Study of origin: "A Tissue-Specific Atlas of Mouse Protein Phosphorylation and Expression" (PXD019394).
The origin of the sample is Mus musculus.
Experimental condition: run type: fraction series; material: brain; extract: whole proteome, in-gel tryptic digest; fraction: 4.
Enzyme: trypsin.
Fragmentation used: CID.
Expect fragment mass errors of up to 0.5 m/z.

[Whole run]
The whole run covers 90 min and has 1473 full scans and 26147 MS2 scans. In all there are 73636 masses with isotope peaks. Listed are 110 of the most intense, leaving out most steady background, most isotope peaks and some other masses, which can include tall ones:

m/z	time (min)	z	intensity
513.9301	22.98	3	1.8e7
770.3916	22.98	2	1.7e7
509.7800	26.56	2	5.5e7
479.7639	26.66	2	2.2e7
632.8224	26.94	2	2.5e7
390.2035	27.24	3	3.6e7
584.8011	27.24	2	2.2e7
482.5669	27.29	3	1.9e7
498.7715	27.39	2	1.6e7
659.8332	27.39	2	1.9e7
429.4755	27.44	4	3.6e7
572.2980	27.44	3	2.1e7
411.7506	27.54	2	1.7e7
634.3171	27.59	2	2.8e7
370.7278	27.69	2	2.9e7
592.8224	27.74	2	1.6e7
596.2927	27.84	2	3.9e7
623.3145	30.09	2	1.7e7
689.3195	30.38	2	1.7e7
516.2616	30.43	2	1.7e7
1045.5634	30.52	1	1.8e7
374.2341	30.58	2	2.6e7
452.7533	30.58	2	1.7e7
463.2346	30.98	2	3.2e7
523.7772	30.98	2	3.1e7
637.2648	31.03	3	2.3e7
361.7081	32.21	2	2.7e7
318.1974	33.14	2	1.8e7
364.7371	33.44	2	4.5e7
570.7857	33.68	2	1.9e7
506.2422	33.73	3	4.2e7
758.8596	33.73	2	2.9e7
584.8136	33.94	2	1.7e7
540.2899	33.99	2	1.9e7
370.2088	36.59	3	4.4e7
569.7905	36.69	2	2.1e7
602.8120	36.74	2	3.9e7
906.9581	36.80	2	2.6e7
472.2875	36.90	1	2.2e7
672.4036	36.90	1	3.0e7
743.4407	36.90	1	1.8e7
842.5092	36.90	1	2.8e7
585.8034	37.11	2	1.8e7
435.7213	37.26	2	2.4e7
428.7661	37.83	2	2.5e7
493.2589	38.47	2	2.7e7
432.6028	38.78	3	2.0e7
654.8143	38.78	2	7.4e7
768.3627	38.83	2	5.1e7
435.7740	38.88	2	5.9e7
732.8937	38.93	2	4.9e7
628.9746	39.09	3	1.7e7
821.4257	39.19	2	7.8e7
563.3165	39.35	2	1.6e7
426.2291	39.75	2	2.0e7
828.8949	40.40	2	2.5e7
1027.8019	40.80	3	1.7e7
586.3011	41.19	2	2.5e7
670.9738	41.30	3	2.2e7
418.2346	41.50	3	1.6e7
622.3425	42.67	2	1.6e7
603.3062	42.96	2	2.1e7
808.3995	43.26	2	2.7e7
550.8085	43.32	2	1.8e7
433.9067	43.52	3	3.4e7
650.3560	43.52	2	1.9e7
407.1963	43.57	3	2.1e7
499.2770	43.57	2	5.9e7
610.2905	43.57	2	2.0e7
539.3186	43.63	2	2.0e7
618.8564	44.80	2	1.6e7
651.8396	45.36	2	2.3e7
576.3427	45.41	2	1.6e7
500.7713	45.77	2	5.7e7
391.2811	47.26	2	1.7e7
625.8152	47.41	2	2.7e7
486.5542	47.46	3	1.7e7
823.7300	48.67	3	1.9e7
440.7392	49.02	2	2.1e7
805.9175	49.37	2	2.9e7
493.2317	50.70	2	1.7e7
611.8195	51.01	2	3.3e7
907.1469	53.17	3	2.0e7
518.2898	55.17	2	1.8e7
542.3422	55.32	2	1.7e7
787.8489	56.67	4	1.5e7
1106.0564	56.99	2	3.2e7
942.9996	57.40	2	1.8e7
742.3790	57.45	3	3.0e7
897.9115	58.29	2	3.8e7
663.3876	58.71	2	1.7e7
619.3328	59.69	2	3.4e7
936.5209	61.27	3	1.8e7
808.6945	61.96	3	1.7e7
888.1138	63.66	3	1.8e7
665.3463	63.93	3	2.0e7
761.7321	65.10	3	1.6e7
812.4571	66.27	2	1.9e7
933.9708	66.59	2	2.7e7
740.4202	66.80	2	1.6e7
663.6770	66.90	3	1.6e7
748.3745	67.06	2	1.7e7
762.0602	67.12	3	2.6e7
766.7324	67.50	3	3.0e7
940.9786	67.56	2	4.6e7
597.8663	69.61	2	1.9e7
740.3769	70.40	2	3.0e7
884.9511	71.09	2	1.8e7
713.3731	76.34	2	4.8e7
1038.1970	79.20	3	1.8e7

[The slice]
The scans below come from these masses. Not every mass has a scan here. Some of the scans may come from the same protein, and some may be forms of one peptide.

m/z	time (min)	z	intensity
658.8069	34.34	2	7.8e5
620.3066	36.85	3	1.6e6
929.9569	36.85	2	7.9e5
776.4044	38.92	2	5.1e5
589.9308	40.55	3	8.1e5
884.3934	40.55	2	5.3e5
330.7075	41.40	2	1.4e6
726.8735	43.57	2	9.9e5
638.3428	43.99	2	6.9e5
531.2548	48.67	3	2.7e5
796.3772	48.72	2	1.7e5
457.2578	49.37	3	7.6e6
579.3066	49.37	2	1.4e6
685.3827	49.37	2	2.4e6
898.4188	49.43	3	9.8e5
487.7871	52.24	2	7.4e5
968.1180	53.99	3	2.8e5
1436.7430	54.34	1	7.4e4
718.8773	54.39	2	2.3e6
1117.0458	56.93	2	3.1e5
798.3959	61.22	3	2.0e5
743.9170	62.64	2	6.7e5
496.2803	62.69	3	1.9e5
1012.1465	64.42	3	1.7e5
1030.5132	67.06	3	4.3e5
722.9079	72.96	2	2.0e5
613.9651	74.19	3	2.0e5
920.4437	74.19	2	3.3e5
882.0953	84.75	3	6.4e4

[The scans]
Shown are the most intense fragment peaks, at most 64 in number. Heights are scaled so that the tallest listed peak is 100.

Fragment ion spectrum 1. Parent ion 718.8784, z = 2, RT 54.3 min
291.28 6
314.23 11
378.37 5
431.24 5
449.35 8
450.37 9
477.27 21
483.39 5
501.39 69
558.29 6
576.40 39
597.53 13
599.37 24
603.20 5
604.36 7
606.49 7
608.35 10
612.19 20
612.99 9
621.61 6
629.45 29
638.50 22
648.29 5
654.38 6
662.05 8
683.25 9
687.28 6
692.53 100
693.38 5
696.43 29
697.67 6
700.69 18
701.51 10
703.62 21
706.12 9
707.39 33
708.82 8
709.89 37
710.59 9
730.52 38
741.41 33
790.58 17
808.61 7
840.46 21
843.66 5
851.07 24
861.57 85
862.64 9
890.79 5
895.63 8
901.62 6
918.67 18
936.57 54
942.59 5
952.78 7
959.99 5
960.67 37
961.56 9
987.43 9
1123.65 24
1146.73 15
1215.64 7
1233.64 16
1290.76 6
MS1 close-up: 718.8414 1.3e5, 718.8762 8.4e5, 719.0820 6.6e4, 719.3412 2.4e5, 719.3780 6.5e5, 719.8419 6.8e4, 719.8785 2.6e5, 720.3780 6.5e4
Marked peaks:
y3: 291.28
y5: 501.39
y6: 629.45
y7: 730.52
y8: 861.57
y8²⁺: 431.24
y9: 960.67
y10: 1123.65
y11²⁺: 612.19
b3: 314.23
b4: 477.27
b5: 576.40
b6: 707.39
b7: 808.61
b8: 936.57
b10: 1146.73
b11: 1233.64
b12: 1290.76
y5-H2O: 483.39
y8-H2O: 843.66
y9-H2O: 942.59
b5-H2O: 558.29
b11-H2O: 1215.64
a4: 449.35
precursor-H2O²⁺: 709.89
y8 iso1: 862.64
y9 iso1: 961.56
Peptide call: VDVYVMTQPLSGK
Confidence: almost certain, 99%
Other candidates: none in contention
Source protein: Membrane-associated phosphatidylinositol transfer protein 1 (Pitpnm1, O35954)

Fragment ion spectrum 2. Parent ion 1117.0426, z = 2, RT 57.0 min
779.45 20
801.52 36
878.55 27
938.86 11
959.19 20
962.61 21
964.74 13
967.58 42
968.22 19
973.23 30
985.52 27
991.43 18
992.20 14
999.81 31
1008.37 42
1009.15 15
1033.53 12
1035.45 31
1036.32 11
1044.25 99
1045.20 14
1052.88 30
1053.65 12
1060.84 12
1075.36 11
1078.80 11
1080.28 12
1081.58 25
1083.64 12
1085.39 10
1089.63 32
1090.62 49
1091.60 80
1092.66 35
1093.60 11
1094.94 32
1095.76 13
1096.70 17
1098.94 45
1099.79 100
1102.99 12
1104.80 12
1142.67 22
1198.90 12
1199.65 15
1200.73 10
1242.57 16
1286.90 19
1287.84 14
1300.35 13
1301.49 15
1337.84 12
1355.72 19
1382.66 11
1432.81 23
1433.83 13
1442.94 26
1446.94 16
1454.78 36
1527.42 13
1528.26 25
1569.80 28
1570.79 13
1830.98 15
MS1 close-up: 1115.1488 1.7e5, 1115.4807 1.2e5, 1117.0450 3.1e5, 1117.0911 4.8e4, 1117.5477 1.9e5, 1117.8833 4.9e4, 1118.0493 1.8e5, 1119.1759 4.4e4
Marked peaks: none made
Peptide call: no confident match

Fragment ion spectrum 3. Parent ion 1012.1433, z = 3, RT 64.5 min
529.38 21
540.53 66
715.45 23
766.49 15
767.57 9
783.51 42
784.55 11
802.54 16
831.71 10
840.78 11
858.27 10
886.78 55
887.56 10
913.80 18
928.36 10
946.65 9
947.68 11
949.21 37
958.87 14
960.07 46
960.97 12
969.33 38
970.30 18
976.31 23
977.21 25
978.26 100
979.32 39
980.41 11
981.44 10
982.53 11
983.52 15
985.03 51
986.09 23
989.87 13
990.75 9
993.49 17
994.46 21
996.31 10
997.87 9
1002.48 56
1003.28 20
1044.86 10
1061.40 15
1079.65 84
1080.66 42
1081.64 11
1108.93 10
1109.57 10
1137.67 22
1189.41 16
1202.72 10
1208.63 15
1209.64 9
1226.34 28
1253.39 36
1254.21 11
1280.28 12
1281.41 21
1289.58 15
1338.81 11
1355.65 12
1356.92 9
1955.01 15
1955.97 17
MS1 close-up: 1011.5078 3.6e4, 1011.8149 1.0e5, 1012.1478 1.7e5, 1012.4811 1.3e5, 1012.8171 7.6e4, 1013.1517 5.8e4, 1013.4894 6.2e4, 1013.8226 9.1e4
Marked peaks:
y5: 529.38
y9: 982.53
y10: 1079.65
y10²⁺: 540.53
y11: 1208.63
y12: 1355.65
y17²⁺: 949.21
y27³⁺: 983.52
b16²⁺: 840.78
b17²⁺: 913.80
b18²⁺: 978.26
b22²⁺: 1189.41
b23²⁺: 1253.39
y14-H2O²⁺: 783.51
y10 iso1: 1080.66
y11 iso1: 1209.64
Peptide call: SN(deam)LHVPGMDSVPDTEVFEPPEVQPGAER
Confidence: about even, 45%
Other candidates: SNLHVPGMDSVPDTEVFEPPEVQPGAER at M+1 - less likely, 25%
Source protein: MKIAA1400 protein (Pcdh10, Q80TE2), if the peptide is right

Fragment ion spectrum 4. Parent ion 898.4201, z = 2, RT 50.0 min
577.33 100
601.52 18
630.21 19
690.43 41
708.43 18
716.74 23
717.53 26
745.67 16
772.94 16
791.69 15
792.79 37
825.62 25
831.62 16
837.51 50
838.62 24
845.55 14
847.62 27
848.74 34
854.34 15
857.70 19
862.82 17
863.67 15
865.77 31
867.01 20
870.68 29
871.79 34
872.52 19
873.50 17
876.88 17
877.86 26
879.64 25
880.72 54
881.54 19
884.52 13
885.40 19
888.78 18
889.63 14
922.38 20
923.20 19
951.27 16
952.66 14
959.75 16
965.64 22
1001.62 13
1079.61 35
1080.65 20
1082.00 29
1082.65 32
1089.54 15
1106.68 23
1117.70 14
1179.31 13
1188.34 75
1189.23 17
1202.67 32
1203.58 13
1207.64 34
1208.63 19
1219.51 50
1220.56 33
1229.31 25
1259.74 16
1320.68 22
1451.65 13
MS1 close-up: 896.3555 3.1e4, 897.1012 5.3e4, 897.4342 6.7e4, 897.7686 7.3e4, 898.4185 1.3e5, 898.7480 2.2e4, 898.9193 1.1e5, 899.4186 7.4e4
Marked peaks:
y5: 577.33
y6: 690.43
y7: 837.51
y8: 965.64
y9: 1079.61
y10: 1207.64
y11: 1320.68
y12: 1451.65
b9: 1106.68
b10: 1219.51
b9-NH3: 1089.54
b10-NH3: 1202.67
b11-NH3: 1259.74
b6 or y12-H2O²⁺: 717.53
y7 iso1: 838.62
y9 iso1: 1080.65
b10-NH3 iso1: 1203.58
y10 iso1: 1208.63
b10 iso1: 1220.56
Peptide call: SQEMLQNQFIGEDTR
Confidence: almost certain, 99%
Other candidates: none in contention
Source protein: Bone morphogenetic protein receptor type-2 (Bmpr2, O35607)

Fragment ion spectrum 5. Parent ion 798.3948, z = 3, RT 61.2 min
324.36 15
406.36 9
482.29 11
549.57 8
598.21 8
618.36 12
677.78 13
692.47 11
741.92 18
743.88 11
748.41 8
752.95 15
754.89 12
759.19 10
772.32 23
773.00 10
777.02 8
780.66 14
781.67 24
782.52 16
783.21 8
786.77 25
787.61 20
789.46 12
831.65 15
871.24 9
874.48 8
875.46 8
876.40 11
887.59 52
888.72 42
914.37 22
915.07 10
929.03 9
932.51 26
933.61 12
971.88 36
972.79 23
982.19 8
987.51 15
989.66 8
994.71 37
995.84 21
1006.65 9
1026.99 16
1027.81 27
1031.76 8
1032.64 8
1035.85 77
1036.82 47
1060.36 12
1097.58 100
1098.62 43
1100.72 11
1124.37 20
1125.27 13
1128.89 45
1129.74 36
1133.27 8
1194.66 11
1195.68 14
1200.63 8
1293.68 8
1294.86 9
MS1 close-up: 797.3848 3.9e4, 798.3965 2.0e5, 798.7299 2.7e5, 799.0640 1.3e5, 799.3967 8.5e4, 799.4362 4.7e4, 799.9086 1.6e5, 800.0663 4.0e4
Marked peaks:
y3: 406.36
y5: 618.36
y7: 831.65
y8: 932.51
y9: 1031.76
y10: 1194.66
y10²⁺: 598.21
y11: 1293.68
y17²⁺: 971.88
y18²⁺: 1035.85
y19²⁺: 1128.89
y19³⁺: 752.95
b2: 324.36
b7: 874.48
b8: 987.51
b9: 1100.72
b17²⁺: 994.71
b18²⁺: 1060.36
b19²⁺: 1124.37
b13-H2O²⁺: 773.00
y16²⁺ or y8-H2O: 914.37
y8 iso1: 933.61
Peptide call: HWQDSGYLIVYVTGRPDMQK
Confidence: almost certain, 99%
Other candidates: none in contention
Source protein: Membrane-associated phosphatidylinositol transfer protein 1 (Pitpnm1, O35954)

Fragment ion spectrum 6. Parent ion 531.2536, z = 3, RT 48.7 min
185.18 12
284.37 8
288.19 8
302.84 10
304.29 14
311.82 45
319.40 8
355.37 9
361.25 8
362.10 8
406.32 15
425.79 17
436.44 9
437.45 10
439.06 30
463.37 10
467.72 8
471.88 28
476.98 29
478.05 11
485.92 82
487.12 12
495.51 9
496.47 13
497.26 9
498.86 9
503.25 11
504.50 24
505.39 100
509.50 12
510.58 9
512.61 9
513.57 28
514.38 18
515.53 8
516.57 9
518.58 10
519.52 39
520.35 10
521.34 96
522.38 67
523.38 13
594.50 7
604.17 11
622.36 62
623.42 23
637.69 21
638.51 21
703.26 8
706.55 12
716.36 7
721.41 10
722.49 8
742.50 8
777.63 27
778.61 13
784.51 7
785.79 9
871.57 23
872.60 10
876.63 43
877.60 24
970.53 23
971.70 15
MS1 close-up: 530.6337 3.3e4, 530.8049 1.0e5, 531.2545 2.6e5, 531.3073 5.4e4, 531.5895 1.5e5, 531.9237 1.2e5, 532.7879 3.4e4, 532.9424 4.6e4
Marked peaks:
y3: 319.40
y4: 406.32
y5: 521.34
y6: 622.36
y6²⁺: 311.82
y7: 721.41
y7²⁺: 361.25
y8²⁺: 425.79
b3: 437.45
b6: 742.50
b7: 871.57
b7²⁺: 436.44
b8: 970.53
b8²⁺: 485.92
b7 iso1: 872.60
b8 iso1: 971.70
Peptide call: WIHFGTEVTN(deam)SSGR
Confidence: almost certain, 98%
Other candidates: none in contention
Source protein: Membrane-associated phosphatidylinositol transfer protein 1 (Pitpnm1, O35954)

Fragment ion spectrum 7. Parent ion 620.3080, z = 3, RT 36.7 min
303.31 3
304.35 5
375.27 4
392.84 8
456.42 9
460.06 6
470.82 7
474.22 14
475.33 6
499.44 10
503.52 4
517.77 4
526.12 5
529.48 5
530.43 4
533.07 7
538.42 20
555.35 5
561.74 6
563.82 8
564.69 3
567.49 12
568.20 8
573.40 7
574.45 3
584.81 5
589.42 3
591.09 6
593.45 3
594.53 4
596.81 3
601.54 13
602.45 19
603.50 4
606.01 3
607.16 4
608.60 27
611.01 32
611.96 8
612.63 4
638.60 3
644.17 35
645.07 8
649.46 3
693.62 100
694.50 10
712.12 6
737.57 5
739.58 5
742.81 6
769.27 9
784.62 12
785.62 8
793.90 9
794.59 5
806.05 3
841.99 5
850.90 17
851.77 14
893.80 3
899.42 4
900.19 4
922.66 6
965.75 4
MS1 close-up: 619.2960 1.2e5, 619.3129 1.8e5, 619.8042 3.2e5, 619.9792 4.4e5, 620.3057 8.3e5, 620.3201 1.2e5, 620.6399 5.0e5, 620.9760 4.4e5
Marked peaks:
y7: 784.62
y8²⁺: 470.82
y9²⁺: 499.44
y10²⁺: 563.82
y11²⁺: 644.17
y12²⁺: 693.62
y14²⁺: 793.90
y15²⁺: 850.90
b4: 375.27
b5: 474.22
b6: 573.40
b10²⁺: 538.42
b5-H2O: 456.42
b5 iso1: 475.33
b6 iso1: 574.45
Peptide call: ASDTVVC(cam)EGRPQVLN(deam)GR
Confidence: highly likely, 90%
Other candidates: none in contention
Source protein: Membrane-associated phosphatidylinositol transfer protein 1 (Pitpnm1, O35954)

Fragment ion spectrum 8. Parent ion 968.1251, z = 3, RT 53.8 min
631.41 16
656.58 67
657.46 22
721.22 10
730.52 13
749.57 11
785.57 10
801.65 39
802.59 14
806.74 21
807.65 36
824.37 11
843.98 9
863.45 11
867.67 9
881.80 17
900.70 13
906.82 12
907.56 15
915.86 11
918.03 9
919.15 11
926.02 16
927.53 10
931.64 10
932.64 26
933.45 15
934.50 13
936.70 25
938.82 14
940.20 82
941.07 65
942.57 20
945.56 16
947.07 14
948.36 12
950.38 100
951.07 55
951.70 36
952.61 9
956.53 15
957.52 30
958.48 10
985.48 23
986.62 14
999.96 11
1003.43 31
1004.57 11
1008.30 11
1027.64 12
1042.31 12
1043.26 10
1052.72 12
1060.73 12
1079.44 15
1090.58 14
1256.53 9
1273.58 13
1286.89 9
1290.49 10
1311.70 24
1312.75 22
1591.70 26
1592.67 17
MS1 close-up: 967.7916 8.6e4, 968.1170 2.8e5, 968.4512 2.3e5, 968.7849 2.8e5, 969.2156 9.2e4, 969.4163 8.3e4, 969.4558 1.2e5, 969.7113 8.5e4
Marked peaks:
y6: 631.41
y7: 730.52
y8: 801.65
y10: 957.52
y13: 1311.70
y13²⁺: 656.58
y14²⁺: 721.22
y15²⁺: 749.57
y17²⁺: 863.45
y19²⁺: 950.38
y20²⁺: 999.96
b9: 1003.43
b10: 1090.58
b15: 1591.70
b9-H2O: 985.48
y8 iso1: 802.59
y10 iso1: 958.48
b9-H2O iso1: 986.62
b9 iso1: 1004.57
y13 iso1: 1312.75
b15 iso1: 1592.67
Peptide call: TAYSC(cam)YGTVSSLN(deam)GEPEQGVAVEAVGQK
Confidence: highly likely, 95%
Other candidates: none in contention
Source protein: BOS complex subunit NOMO1 (Nomo1, Q6GQT9)

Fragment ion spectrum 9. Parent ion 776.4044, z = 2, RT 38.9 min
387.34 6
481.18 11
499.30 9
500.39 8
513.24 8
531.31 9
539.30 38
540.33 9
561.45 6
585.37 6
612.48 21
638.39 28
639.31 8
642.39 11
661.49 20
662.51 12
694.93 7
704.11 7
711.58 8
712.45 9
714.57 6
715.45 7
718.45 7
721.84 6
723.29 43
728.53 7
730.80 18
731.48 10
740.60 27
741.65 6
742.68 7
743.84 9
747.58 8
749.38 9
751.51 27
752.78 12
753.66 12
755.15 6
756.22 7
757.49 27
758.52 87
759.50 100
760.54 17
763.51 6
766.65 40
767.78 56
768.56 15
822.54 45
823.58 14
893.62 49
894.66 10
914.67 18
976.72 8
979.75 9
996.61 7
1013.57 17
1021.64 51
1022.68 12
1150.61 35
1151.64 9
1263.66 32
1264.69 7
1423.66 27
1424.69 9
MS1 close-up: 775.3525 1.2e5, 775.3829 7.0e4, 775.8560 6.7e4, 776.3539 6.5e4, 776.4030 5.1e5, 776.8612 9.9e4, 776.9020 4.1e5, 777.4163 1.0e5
Marked peaks:
y4: 539.30
y5: 638.39
y6: 751.51
y7: 822.54
y8: 893.62
y9: 1021.64
y10: 1150.61
y11: 1263.66
y12: 1423.66
b4: 531.31
b8: 914.67
b9: 1013.57
b4-H2O: 513.24
b5-NH3: 642.39
b9-NH3: 996.61
b6-H2O or y12²⁺: 712.45
precursor-H2O²⁺: 767.78
y4 iso1: 540.33
y5 iso1: 639.31
y7 iso1: 823.58
y8 iso1: 894.66
y9 iso1: 1022.68
y10 iso1: 1151.64
y11 iso1: 1264.69
y12 iso1: 1424.69
Peptide call: KC(cam)LEQAALVNYSR
Confidence: almost certain, 99%
Other candidates: none in contention
Source protein: Calcium-dependent secretion activator 1 (Cadps, Q80TJ1)

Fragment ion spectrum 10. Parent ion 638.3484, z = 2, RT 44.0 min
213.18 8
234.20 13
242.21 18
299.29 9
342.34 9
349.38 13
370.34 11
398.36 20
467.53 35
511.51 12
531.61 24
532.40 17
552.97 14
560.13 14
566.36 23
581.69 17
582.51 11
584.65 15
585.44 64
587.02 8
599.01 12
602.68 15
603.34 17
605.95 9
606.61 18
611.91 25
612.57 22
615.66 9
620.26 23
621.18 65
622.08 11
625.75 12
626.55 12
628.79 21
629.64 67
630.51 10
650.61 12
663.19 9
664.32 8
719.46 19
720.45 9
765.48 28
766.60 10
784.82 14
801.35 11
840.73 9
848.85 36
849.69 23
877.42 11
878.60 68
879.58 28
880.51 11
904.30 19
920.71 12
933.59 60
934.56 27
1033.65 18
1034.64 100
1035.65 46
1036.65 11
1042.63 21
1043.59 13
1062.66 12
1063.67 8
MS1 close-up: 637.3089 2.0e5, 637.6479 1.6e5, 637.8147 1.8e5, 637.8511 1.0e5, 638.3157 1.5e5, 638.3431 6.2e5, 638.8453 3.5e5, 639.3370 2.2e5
Marked peaks:
y2: 234.20
y3: 349.38
y7: 765.48
y8: 878.60
y10: 1034.64
b2: 242.21
b3: 299.29
b4: 398.36
b5: 511.51
b6: 626.55
b10: 1042.63
a4: 370.34
precursor-H2O²⁺: 629.64
y7 iso1: 766.60
y8 iso1: 879.58
y10 iso1: 1035.65
b10 iso1: 1043.59
Peptide call: LQGVLDSTLN(deam)SK
Confidence: almost certain, 98%
Other candidates: none in contention
Source protein: Calcium-dependent secretion activator 1 (Cadps, Q80TJ1)

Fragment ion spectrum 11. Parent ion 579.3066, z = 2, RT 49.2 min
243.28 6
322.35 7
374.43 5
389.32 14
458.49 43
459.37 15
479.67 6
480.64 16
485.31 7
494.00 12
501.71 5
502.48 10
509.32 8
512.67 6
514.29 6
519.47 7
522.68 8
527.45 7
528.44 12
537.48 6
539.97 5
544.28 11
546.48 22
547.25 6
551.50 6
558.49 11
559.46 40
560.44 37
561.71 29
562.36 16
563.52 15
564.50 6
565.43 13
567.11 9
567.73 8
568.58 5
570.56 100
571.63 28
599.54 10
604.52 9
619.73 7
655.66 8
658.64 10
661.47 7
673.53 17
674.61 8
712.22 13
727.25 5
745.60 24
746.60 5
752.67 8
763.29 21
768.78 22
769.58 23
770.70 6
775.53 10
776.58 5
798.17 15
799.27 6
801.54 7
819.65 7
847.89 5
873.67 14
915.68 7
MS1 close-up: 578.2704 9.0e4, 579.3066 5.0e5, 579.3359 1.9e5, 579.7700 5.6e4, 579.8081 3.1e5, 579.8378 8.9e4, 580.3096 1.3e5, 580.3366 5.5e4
Marked peaks:
y2: 322.35
y4: 560.44
y5: 673.53
y6: 801.54
y7: 915.68
y7²⁺: 458.49
b2: 243.28
b4: 485.31
b7-NH3: 819.65
precursor-H2O²⁺: 570.56
y5 iso1: 674.61
Peptide call: LENQITHFR
Confidence: almost certain, 99%
Other candidates: none in contention
Source protein: Calcium-dependent secretion activator 1 (Cadps, Q80TJ1)

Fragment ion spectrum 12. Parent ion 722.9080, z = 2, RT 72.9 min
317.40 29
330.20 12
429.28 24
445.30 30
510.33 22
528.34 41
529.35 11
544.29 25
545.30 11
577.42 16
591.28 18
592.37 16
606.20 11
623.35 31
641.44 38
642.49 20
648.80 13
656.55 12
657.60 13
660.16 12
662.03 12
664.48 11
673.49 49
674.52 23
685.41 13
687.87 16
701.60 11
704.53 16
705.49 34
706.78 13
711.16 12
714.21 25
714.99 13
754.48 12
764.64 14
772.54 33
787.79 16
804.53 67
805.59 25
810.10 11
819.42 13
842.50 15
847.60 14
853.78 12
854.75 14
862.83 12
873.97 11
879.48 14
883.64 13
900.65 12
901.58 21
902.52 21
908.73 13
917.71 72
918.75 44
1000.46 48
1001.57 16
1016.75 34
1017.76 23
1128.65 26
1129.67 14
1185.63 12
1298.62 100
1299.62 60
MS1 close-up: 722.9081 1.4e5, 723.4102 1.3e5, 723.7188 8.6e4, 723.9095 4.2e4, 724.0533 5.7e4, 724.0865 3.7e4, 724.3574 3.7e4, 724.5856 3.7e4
Marked peaks:
y3: 317.40
y4: 445.30
y5: 544.29
y6: 673.49
y7: 804.53
y8: 917.71
y9: 1016.75
b3: 330.20
b4: 429.28
b5: 528.34
b6: 641.44
b7: 772.54
b8: 901.58
b9: 1000.46
b10: 1128.65
b11: 1185.63
b12: 1298.62
b5-H2O: 510.33
b7-H2O: 754.48
b8-H2O: 883.64
precursor-H2O²⁺: 714.21
b5 iso1: 529.35
y5 iso1: 545.30
b6 iso1: 642.49
y6 iso1: 674.52
y7 iso1: 805.59
y8 iso1: 918.75
b9 iso1: 1001.57
y9 iso1: 1017.76
b10 iso1: 1129.67
b12 iso1: 1299.62
Peptide call: SLEVVIMEVQGLK
Confidence: almost certain, 99%
Other candidates: none in contention
Source protein: Calcium-dependent secretion activator 1 (Cadps, Q80TJ1)

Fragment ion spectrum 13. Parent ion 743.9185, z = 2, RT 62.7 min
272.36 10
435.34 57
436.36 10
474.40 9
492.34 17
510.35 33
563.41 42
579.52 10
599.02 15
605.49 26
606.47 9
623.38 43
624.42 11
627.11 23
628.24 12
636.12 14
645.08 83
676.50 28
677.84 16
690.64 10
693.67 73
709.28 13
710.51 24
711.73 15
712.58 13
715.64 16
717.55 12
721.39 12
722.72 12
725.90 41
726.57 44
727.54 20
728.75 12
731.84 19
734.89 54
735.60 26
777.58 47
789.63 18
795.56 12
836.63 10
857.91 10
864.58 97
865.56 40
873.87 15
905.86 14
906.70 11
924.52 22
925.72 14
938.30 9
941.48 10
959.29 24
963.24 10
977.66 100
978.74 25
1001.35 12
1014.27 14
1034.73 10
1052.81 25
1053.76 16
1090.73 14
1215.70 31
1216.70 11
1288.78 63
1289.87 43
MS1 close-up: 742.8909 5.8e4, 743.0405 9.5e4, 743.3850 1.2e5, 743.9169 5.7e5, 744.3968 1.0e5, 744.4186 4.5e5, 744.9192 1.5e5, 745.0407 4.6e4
Marked peaks:
y2: 272.36
y3: 435.34
y4: 563.41
y5: 676.50
y6: 777.58
y7: 864.58
y8: 977.66
y9: 1090.73
y11: 1288.78
y11²⁺: 645.08
y12²⁺: 693.67
b5: 510.35
b6: 623.38
b7: 710.51
b9: 924.52
b10: 1052.81
b11: 1215.70
b5-H2O: 492.34
b6-H2O: 605.49
b10-H2O: 1034.73
precursor-H2O²⁺: 734.89
y3 iso1: 436.36
b6-H2O iso1: 606.47
b6 iso1: 624.42
y7 iso1: 865.56
b9 iso1: 925.72
y8 iso1: 978.74
b10 iso1: 1053.76
b11 iso1: 1216.70
y11 iso1: 1289.87
Peptide call: TPPTLLSTLQYPR
Confidence: almost certain, 99%
Other candidates: none in contention
Source protein: Disabled homolog 2-interacting protein (Dab2ip, Q3UHC7)

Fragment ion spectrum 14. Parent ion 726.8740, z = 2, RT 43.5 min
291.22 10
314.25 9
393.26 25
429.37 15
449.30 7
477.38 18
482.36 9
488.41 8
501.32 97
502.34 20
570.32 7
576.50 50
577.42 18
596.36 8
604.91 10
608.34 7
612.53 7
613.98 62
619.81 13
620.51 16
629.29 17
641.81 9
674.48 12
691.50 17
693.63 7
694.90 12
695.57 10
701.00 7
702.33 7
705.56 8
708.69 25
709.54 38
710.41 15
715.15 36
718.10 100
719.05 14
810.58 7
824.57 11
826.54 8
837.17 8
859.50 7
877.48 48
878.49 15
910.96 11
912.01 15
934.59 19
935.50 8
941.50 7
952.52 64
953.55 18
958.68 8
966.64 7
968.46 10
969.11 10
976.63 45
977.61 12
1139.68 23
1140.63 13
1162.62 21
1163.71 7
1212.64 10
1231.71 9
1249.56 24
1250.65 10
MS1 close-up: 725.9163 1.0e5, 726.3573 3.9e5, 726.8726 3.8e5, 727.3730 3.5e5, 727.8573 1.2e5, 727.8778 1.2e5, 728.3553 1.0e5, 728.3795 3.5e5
Against scan 1, the neutral mass is about 15.99 Da heavier. The peaks in common include that scan's b3, b4, b5, y3, y5 and y6. Moved by the same mass: scan 1's b7 to 824.57, b8 to 952.52, b10 to 1162.62, b11 to 1249.56, y8 to 877.48.
Marked peaks:
y3: 291.22
y5: 501.32
y6: 629.29
y8: 877.48
y9: 976.63
y10: 1139.68
y10²⁺: 570.32
y11²⁺: 619.81
b3: 314.25
b4: 477.38
b5: 576.50
b7: 824.57
b8: 952.52
b10: 1162.62
b11: 1249.56
y6-NH3: 612.53
y8-H2O: 859.50
b8-H2O: 934.59
b11-H2O: 1231.71
a4: 449.30
precursor-H2O²⁺: 718.10
y5 iso1: 502.34
b5 iso1: 577.42
y8 iso1: 878.49
b8 iso1: 953.55
y9 iso1: 977.61
y10 iso1: 1140.63
b10 iso1: 1163.71
b11 iso1: 1250.65
Peptide call: VDVYVM(ox)TQPLSGK
Confidence: almost certain, 99%
Other candidates: none in contention
Source protein: Membrane-associated phosphatidylinositol transfer protein 1 (Pitpnm1, O35954)

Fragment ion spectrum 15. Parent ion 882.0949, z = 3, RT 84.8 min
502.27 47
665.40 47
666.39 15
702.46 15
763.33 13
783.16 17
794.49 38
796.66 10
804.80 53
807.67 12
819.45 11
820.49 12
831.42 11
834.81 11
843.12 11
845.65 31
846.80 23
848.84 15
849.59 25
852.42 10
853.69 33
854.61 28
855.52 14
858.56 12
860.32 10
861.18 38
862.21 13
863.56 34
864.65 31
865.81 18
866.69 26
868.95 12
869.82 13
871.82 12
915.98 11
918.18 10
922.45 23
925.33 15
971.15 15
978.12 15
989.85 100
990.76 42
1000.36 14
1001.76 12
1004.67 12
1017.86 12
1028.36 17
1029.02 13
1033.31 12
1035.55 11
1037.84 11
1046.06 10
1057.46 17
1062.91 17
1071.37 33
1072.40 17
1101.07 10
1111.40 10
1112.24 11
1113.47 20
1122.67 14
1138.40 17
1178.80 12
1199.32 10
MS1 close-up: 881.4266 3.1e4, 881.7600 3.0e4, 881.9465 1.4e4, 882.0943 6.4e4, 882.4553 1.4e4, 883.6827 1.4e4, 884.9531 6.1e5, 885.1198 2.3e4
Marked peaks:
y4: 502.27
y5: 665.40
y6: 794.49
y7: 922.45
y8: 1035.55
y16²⁺: 971.15
b6: 702.46
b7: 849.59
b14²⁺: 804.80
b15²⁺: 861.18
b16²⁺: 925.33
b17²⁺: 989.85
b18²⁺: 1071.37
y5 iso1: 666.39
Peptide call: FLC(cam)PAIM(ox)SPSLFNLLQEYPDDR at M+2
Confidence: more likely than not, 70%
Other candidates: FLC(cam)PAIM(ox)SPSLFN(deam)LLQEYPDDR at M+1 - less likely, 30%
A deamidated peptide is hard to tell from a heavier isotope of the unmodified one.
Source protein: Disabled homolog 2-interacting protein (Dab2ip, Q3UHC7)

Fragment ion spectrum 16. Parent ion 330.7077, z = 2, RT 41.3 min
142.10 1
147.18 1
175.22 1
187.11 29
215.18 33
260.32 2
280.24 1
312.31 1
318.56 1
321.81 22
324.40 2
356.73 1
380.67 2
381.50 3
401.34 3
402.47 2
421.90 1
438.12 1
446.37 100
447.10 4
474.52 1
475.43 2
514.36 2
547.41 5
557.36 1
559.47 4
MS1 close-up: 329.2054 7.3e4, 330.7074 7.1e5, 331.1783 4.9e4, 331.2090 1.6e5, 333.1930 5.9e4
Marked peaks: none made
Peptide call: no reliable match

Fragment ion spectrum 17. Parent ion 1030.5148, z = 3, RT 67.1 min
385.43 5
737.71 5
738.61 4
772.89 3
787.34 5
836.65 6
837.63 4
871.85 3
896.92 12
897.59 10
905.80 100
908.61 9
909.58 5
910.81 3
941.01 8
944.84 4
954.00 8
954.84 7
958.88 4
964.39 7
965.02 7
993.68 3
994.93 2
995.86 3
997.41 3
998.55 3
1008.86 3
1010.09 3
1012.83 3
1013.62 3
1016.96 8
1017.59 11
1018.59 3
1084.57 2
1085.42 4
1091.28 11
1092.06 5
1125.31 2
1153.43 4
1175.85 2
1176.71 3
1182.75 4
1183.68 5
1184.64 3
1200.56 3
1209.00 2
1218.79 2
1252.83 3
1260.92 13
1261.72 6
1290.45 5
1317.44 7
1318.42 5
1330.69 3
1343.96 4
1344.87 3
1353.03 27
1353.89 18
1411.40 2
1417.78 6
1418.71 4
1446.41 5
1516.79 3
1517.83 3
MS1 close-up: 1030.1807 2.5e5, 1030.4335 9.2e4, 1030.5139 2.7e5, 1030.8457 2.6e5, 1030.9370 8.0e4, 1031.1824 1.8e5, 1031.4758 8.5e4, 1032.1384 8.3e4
Marked peaks:
y3: 385.43
y8: 908.61
y10: 1183.68
y11: 1330.69
y12: 1417.78
y13: 1516.79
y16²⁺: 905.80
y19²⁺: 1084.57
y20²⁺: 1153.43
y22²⁺: 1260.92
y23²⁺: 1317.44
b10: 1182.75
b13²⁺: 737.71
b15²⁺: 836.65
b19²⁺: 1091.28
b24²⁺: 1353.03
b9-H2O: 1017.59
y8 iso1: 909.58
y10 iso1: 1184.64
y12 iso1: 1418.71
y13 iso1: 1517.83
Peptide call: VVAWLSQHNFPHGVVSFC(cam)DGLTHDPLR at M+1
Confidence: less likely, 35%
Other candidates: VVAWLSQHN(deam)FPHGVVSFC(cam)DGLTHDPLR - less likely, 15%; VVAWLSQ(deam)HNFPHGVVSFC(cam)DGLTHDPLR - less likely, 10%
Source protein: Membrane-associated phosphatidylinositol transfer protein 1 (Pitpnm1, O35954), if the peptide is right

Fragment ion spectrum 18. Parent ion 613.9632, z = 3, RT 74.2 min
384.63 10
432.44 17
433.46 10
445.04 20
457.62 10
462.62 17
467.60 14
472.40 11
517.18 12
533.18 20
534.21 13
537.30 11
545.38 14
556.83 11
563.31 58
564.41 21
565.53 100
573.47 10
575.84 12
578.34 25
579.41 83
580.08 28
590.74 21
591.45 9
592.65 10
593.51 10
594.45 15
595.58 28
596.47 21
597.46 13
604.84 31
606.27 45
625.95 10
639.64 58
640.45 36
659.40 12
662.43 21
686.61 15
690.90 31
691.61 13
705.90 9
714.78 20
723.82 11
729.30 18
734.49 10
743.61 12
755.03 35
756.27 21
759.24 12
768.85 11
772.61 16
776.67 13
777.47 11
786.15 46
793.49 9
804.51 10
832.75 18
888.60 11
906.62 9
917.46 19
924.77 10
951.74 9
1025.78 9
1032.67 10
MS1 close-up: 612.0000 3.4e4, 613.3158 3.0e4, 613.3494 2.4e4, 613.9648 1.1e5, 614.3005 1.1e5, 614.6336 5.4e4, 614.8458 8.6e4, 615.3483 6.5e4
Marked peaks:
y5: 563.31
y6: 662.43
y10²⁺: 578.34
y12²⁺: 714.78
b8: 917.46
b11²⁺: 639.64
y5 iso1: 564.41
Peptide call: VPQSIC(cam)TMFNVMVDAK
Confidence: almost certain, 99%
Other candidates: none in contention
Source protein: Calcium-dependent secretion activator 1 (Cadps, Q80TJ1)

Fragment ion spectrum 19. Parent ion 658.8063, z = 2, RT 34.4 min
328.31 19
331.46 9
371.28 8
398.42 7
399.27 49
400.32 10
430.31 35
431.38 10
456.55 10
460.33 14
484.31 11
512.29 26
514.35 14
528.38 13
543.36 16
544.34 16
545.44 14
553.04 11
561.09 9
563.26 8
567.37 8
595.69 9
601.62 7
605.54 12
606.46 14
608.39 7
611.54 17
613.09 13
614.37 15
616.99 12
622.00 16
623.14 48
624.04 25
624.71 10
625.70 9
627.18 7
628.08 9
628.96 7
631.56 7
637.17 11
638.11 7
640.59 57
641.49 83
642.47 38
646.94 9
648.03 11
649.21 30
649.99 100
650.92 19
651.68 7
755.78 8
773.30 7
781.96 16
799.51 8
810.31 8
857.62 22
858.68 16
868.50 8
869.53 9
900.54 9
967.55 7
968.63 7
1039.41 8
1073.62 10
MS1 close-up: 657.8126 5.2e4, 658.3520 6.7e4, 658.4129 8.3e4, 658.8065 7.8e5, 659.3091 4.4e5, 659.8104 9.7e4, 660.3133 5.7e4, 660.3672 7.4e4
Marked peaks:
y4: 398.42
y8: 857.62
y11²⁺: 601.62
b4: 460.33
y5-NH3 or y10-H2O²⁺: 528.38
y10 or b10: 1073.62
precursor-H2O²⁺: 649.99
Peptide call: DQDTPSQFGPPK
Confidence: highly likely, 90%
Other candidates: none in contention
Source protein: Gamma-tubulin complex component 5 (Tubgcp5, Q8BKN5)

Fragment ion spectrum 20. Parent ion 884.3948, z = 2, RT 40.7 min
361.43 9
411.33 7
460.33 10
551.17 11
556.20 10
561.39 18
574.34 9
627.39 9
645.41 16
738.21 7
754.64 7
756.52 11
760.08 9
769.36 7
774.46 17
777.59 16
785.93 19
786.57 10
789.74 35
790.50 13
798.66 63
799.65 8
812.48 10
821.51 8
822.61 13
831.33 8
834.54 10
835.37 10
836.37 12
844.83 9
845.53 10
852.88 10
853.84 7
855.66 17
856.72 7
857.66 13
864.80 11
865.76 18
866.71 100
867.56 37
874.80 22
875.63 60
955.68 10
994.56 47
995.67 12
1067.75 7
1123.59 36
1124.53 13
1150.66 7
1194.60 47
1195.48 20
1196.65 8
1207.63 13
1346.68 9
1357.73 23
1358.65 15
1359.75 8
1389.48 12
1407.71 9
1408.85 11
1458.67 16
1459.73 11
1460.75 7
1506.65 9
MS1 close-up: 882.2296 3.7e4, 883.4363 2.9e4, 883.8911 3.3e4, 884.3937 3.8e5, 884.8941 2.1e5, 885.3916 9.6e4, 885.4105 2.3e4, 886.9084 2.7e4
Marked peaks:
y3: 361.43
y4: 460.33
y5: 561.39
y7: 834.54
y8: 994.56
y9: 1123.59
y10: 1194.60
y11: 1357.73
y12: 1458.67
y13²⁺: 798.66
b4: 411.33
b5: 574.34
b6: 645.41
b7: 774.46
b10: 1207.63
b12: 1407.71
b13: 1506.65
b5-H2O: 556.20
b6-H2O: 627.39
precursor-H2O²⁺: 875.63
y8 iso1: 995.67
y9 iso1: 1124.53
y10 iso1: 1195.48
y11 iso1: 1358.65
y12 iso1: 1459.73
Peptide call: GDHTYAEC(cam)C(cam)LTVVSR
Confidence: almost certain, 99%
Other candidates: none in contention
Source protein: Membrane-associated phosphatidylinositol transfer protein 1 (Pitpnm1, O35954)

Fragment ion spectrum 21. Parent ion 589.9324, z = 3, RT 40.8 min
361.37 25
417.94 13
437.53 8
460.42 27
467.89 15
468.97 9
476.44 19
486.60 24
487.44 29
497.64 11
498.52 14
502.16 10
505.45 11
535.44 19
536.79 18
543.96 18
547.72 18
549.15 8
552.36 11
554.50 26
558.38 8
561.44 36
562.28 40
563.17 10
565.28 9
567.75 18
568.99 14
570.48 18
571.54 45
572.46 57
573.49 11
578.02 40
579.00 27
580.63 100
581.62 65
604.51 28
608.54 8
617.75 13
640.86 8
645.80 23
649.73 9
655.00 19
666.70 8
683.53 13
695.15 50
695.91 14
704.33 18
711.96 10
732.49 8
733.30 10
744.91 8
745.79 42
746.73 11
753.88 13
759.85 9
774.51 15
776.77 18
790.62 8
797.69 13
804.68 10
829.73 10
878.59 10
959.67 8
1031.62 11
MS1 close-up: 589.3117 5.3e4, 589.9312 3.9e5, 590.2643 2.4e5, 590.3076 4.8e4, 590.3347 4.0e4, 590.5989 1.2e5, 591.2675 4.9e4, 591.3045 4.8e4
Same neutral mass as scan 20, at another charge and at about the same time. The peaks in common include that scan's b7, y3, y4 and y5.
Marked peaks:
y3: 361.37
y4: 460.42
y5: 561.44
y7²⁺: 417.94
y9²⁺: 562.28
b7: 774.51
b8²⁺: 467.89
b9²⁺: 547.72
b10²⁺: 604.51
b11²⁺: 655.00
b12²⁺: 704.33
b13²⁺: 753.88
b14²⁺: 797.69
b13-H2O²⁺: 744.91
Peptide call: GDHTYAEC(cam)C(cam)LTVVSR
Confidence: almost certain, 99%
Other candidates: none in contention
Source protein: Membrane-associated phosphatidylinositol transfer protein 1 (Pitpnm1, O35954)

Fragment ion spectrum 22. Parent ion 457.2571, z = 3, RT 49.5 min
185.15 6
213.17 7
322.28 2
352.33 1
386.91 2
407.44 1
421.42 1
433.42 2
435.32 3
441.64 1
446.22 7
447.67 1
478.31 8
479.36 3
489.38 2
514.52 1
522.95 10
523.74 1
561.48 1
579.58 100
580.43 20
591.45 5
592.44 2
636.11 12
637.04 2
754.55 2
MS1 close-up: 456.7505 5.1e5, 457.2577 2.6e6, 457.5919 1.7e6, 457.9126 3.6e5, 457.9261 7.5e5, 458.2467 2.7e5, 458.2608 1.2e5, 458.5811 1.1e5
Marked peaks:
y2: 322.28
y8²⁺: 522.95
y9²⁺: 579.58
y10²⁺: 636.11
b2: 213.17
a2: 185.15
Peptide call: VLLENQITHFR
Confidence: highly likely, 90%
Other candidates: none in contention
Source protein: Calcium-dependent secretion activator 1 (Cadps, Q80TJ1)

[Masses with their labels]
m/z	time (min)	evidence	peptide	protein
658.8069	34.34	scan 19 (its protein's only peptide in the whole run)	DQDTPSQFGPPK	Tubgcp5 (rests on one peptide)
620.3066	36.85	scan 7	ASDTVVC(cam)EGRPQVLN(deam)GR	Pitpnm1
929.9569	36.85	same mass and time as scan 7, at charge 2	ASDTVVC(cam)EGRPQVLN(deam)GR	Pitpnm1
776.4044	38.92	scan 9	KC(cam)LEQAALVNYSR	Cadps
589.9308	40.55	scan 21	GDHTYAEC(cam)C(cam)LTVVSR	Pitpnm1
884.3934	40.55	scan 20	GDHTYAEC(cam)C(cam)LTVVSR	Pitpnm1
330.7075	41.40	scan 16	unlabelled	-
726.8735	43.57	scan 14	VDVYVM(ox)TQPLSGK	Pitpnm1
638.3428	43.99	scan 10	LQGVLDSTLN(deam)SK	Cadps
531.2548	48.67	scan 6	WIHFGTEVTN(deam)SSGR	Pitpnm1
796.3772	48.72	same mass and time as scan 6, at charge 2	WIHFGTEVTN(deam)SSGR	Pitpnm1
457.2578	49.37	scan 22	VLLENQITHFR	Cadps
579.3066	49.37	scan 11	LENQITHFR	Cadps
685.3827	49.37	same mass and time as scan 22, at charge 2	VLLENQITHFR	Cadps
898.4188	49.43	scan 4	SQEMLQNQFIGEDTR	Bmpr2
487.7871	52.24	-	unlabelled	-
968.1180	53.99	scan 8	TAYSC(cam)YGTVSSLN(deam)GEPEQGVAVEAVGQK	Nomo1
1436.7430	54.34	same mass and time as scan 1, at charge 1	VDVYVMTQPLSGK	Pitpnm1
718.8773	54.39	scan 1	VDVYVMTQPLSGK	Pitpnm1
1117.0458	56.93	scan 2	unlabelled	-
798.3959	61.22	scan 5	HWQDSGYLIVYVTGRPDMQK	Pitpnm1
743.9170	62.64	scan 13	TPPTLLSTLQYPR	Dab2ip
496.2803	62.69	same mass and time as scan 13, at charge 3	TPPTLLSTLQYPR	Dab2ip
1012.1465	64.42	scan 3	SN(deam)LHVPGMDSVPDTEVFEPPEVQPGAER (only a guess)	Pcdh10, if the peptide is right
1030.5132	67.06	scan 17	VVAWLSQHNFPHGVVSFC(cam)DGLTHDPLR at M+1 (only a guess)	Pitpnm1, if the peptide is right
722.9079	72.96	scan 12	SLEVVIMEVQGLK	Cadps
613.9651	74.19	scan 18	VPQSIC(cam)TMFNVMVDAK	Cadps
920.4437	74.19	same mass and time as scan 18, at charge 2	VPQSIC(cam)TMFNVMVDAK	Cadps
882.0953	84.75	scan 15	FLC(cam)PAIM(ox)SPSLFNLLQEYPDDR at M+2 (uncertain)	Dab2ip

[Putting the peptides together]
- Scans 1, 5, 6, 7, 14, 20 and 21: 5 peptides of Membrane-associated phosphatidylinositol transfer protein 1 (Pitpnm1, O35954). These scans cover residues 921-937, 953-979, 1003-1017 and 1053-1072 of its 1243 residues. Scan 17 may belong here too.
- Scans 9, 10, 11, 12, 18 and 22: 6 peptides of Calcium-dependent secretion activator 1 (Cadps, Q80TJ1). These scans cover residues 397-409, 790-800, 842-854, 1132-1147 and 1304-1315 of its 1355 residues.
- Scans 13 and 15: 2 peptides of Disabled homolog 2-interacting protein (Dab2ip, Q3UHC7). These scans cover residues 525-546 and 935-947 of its 1189 residues.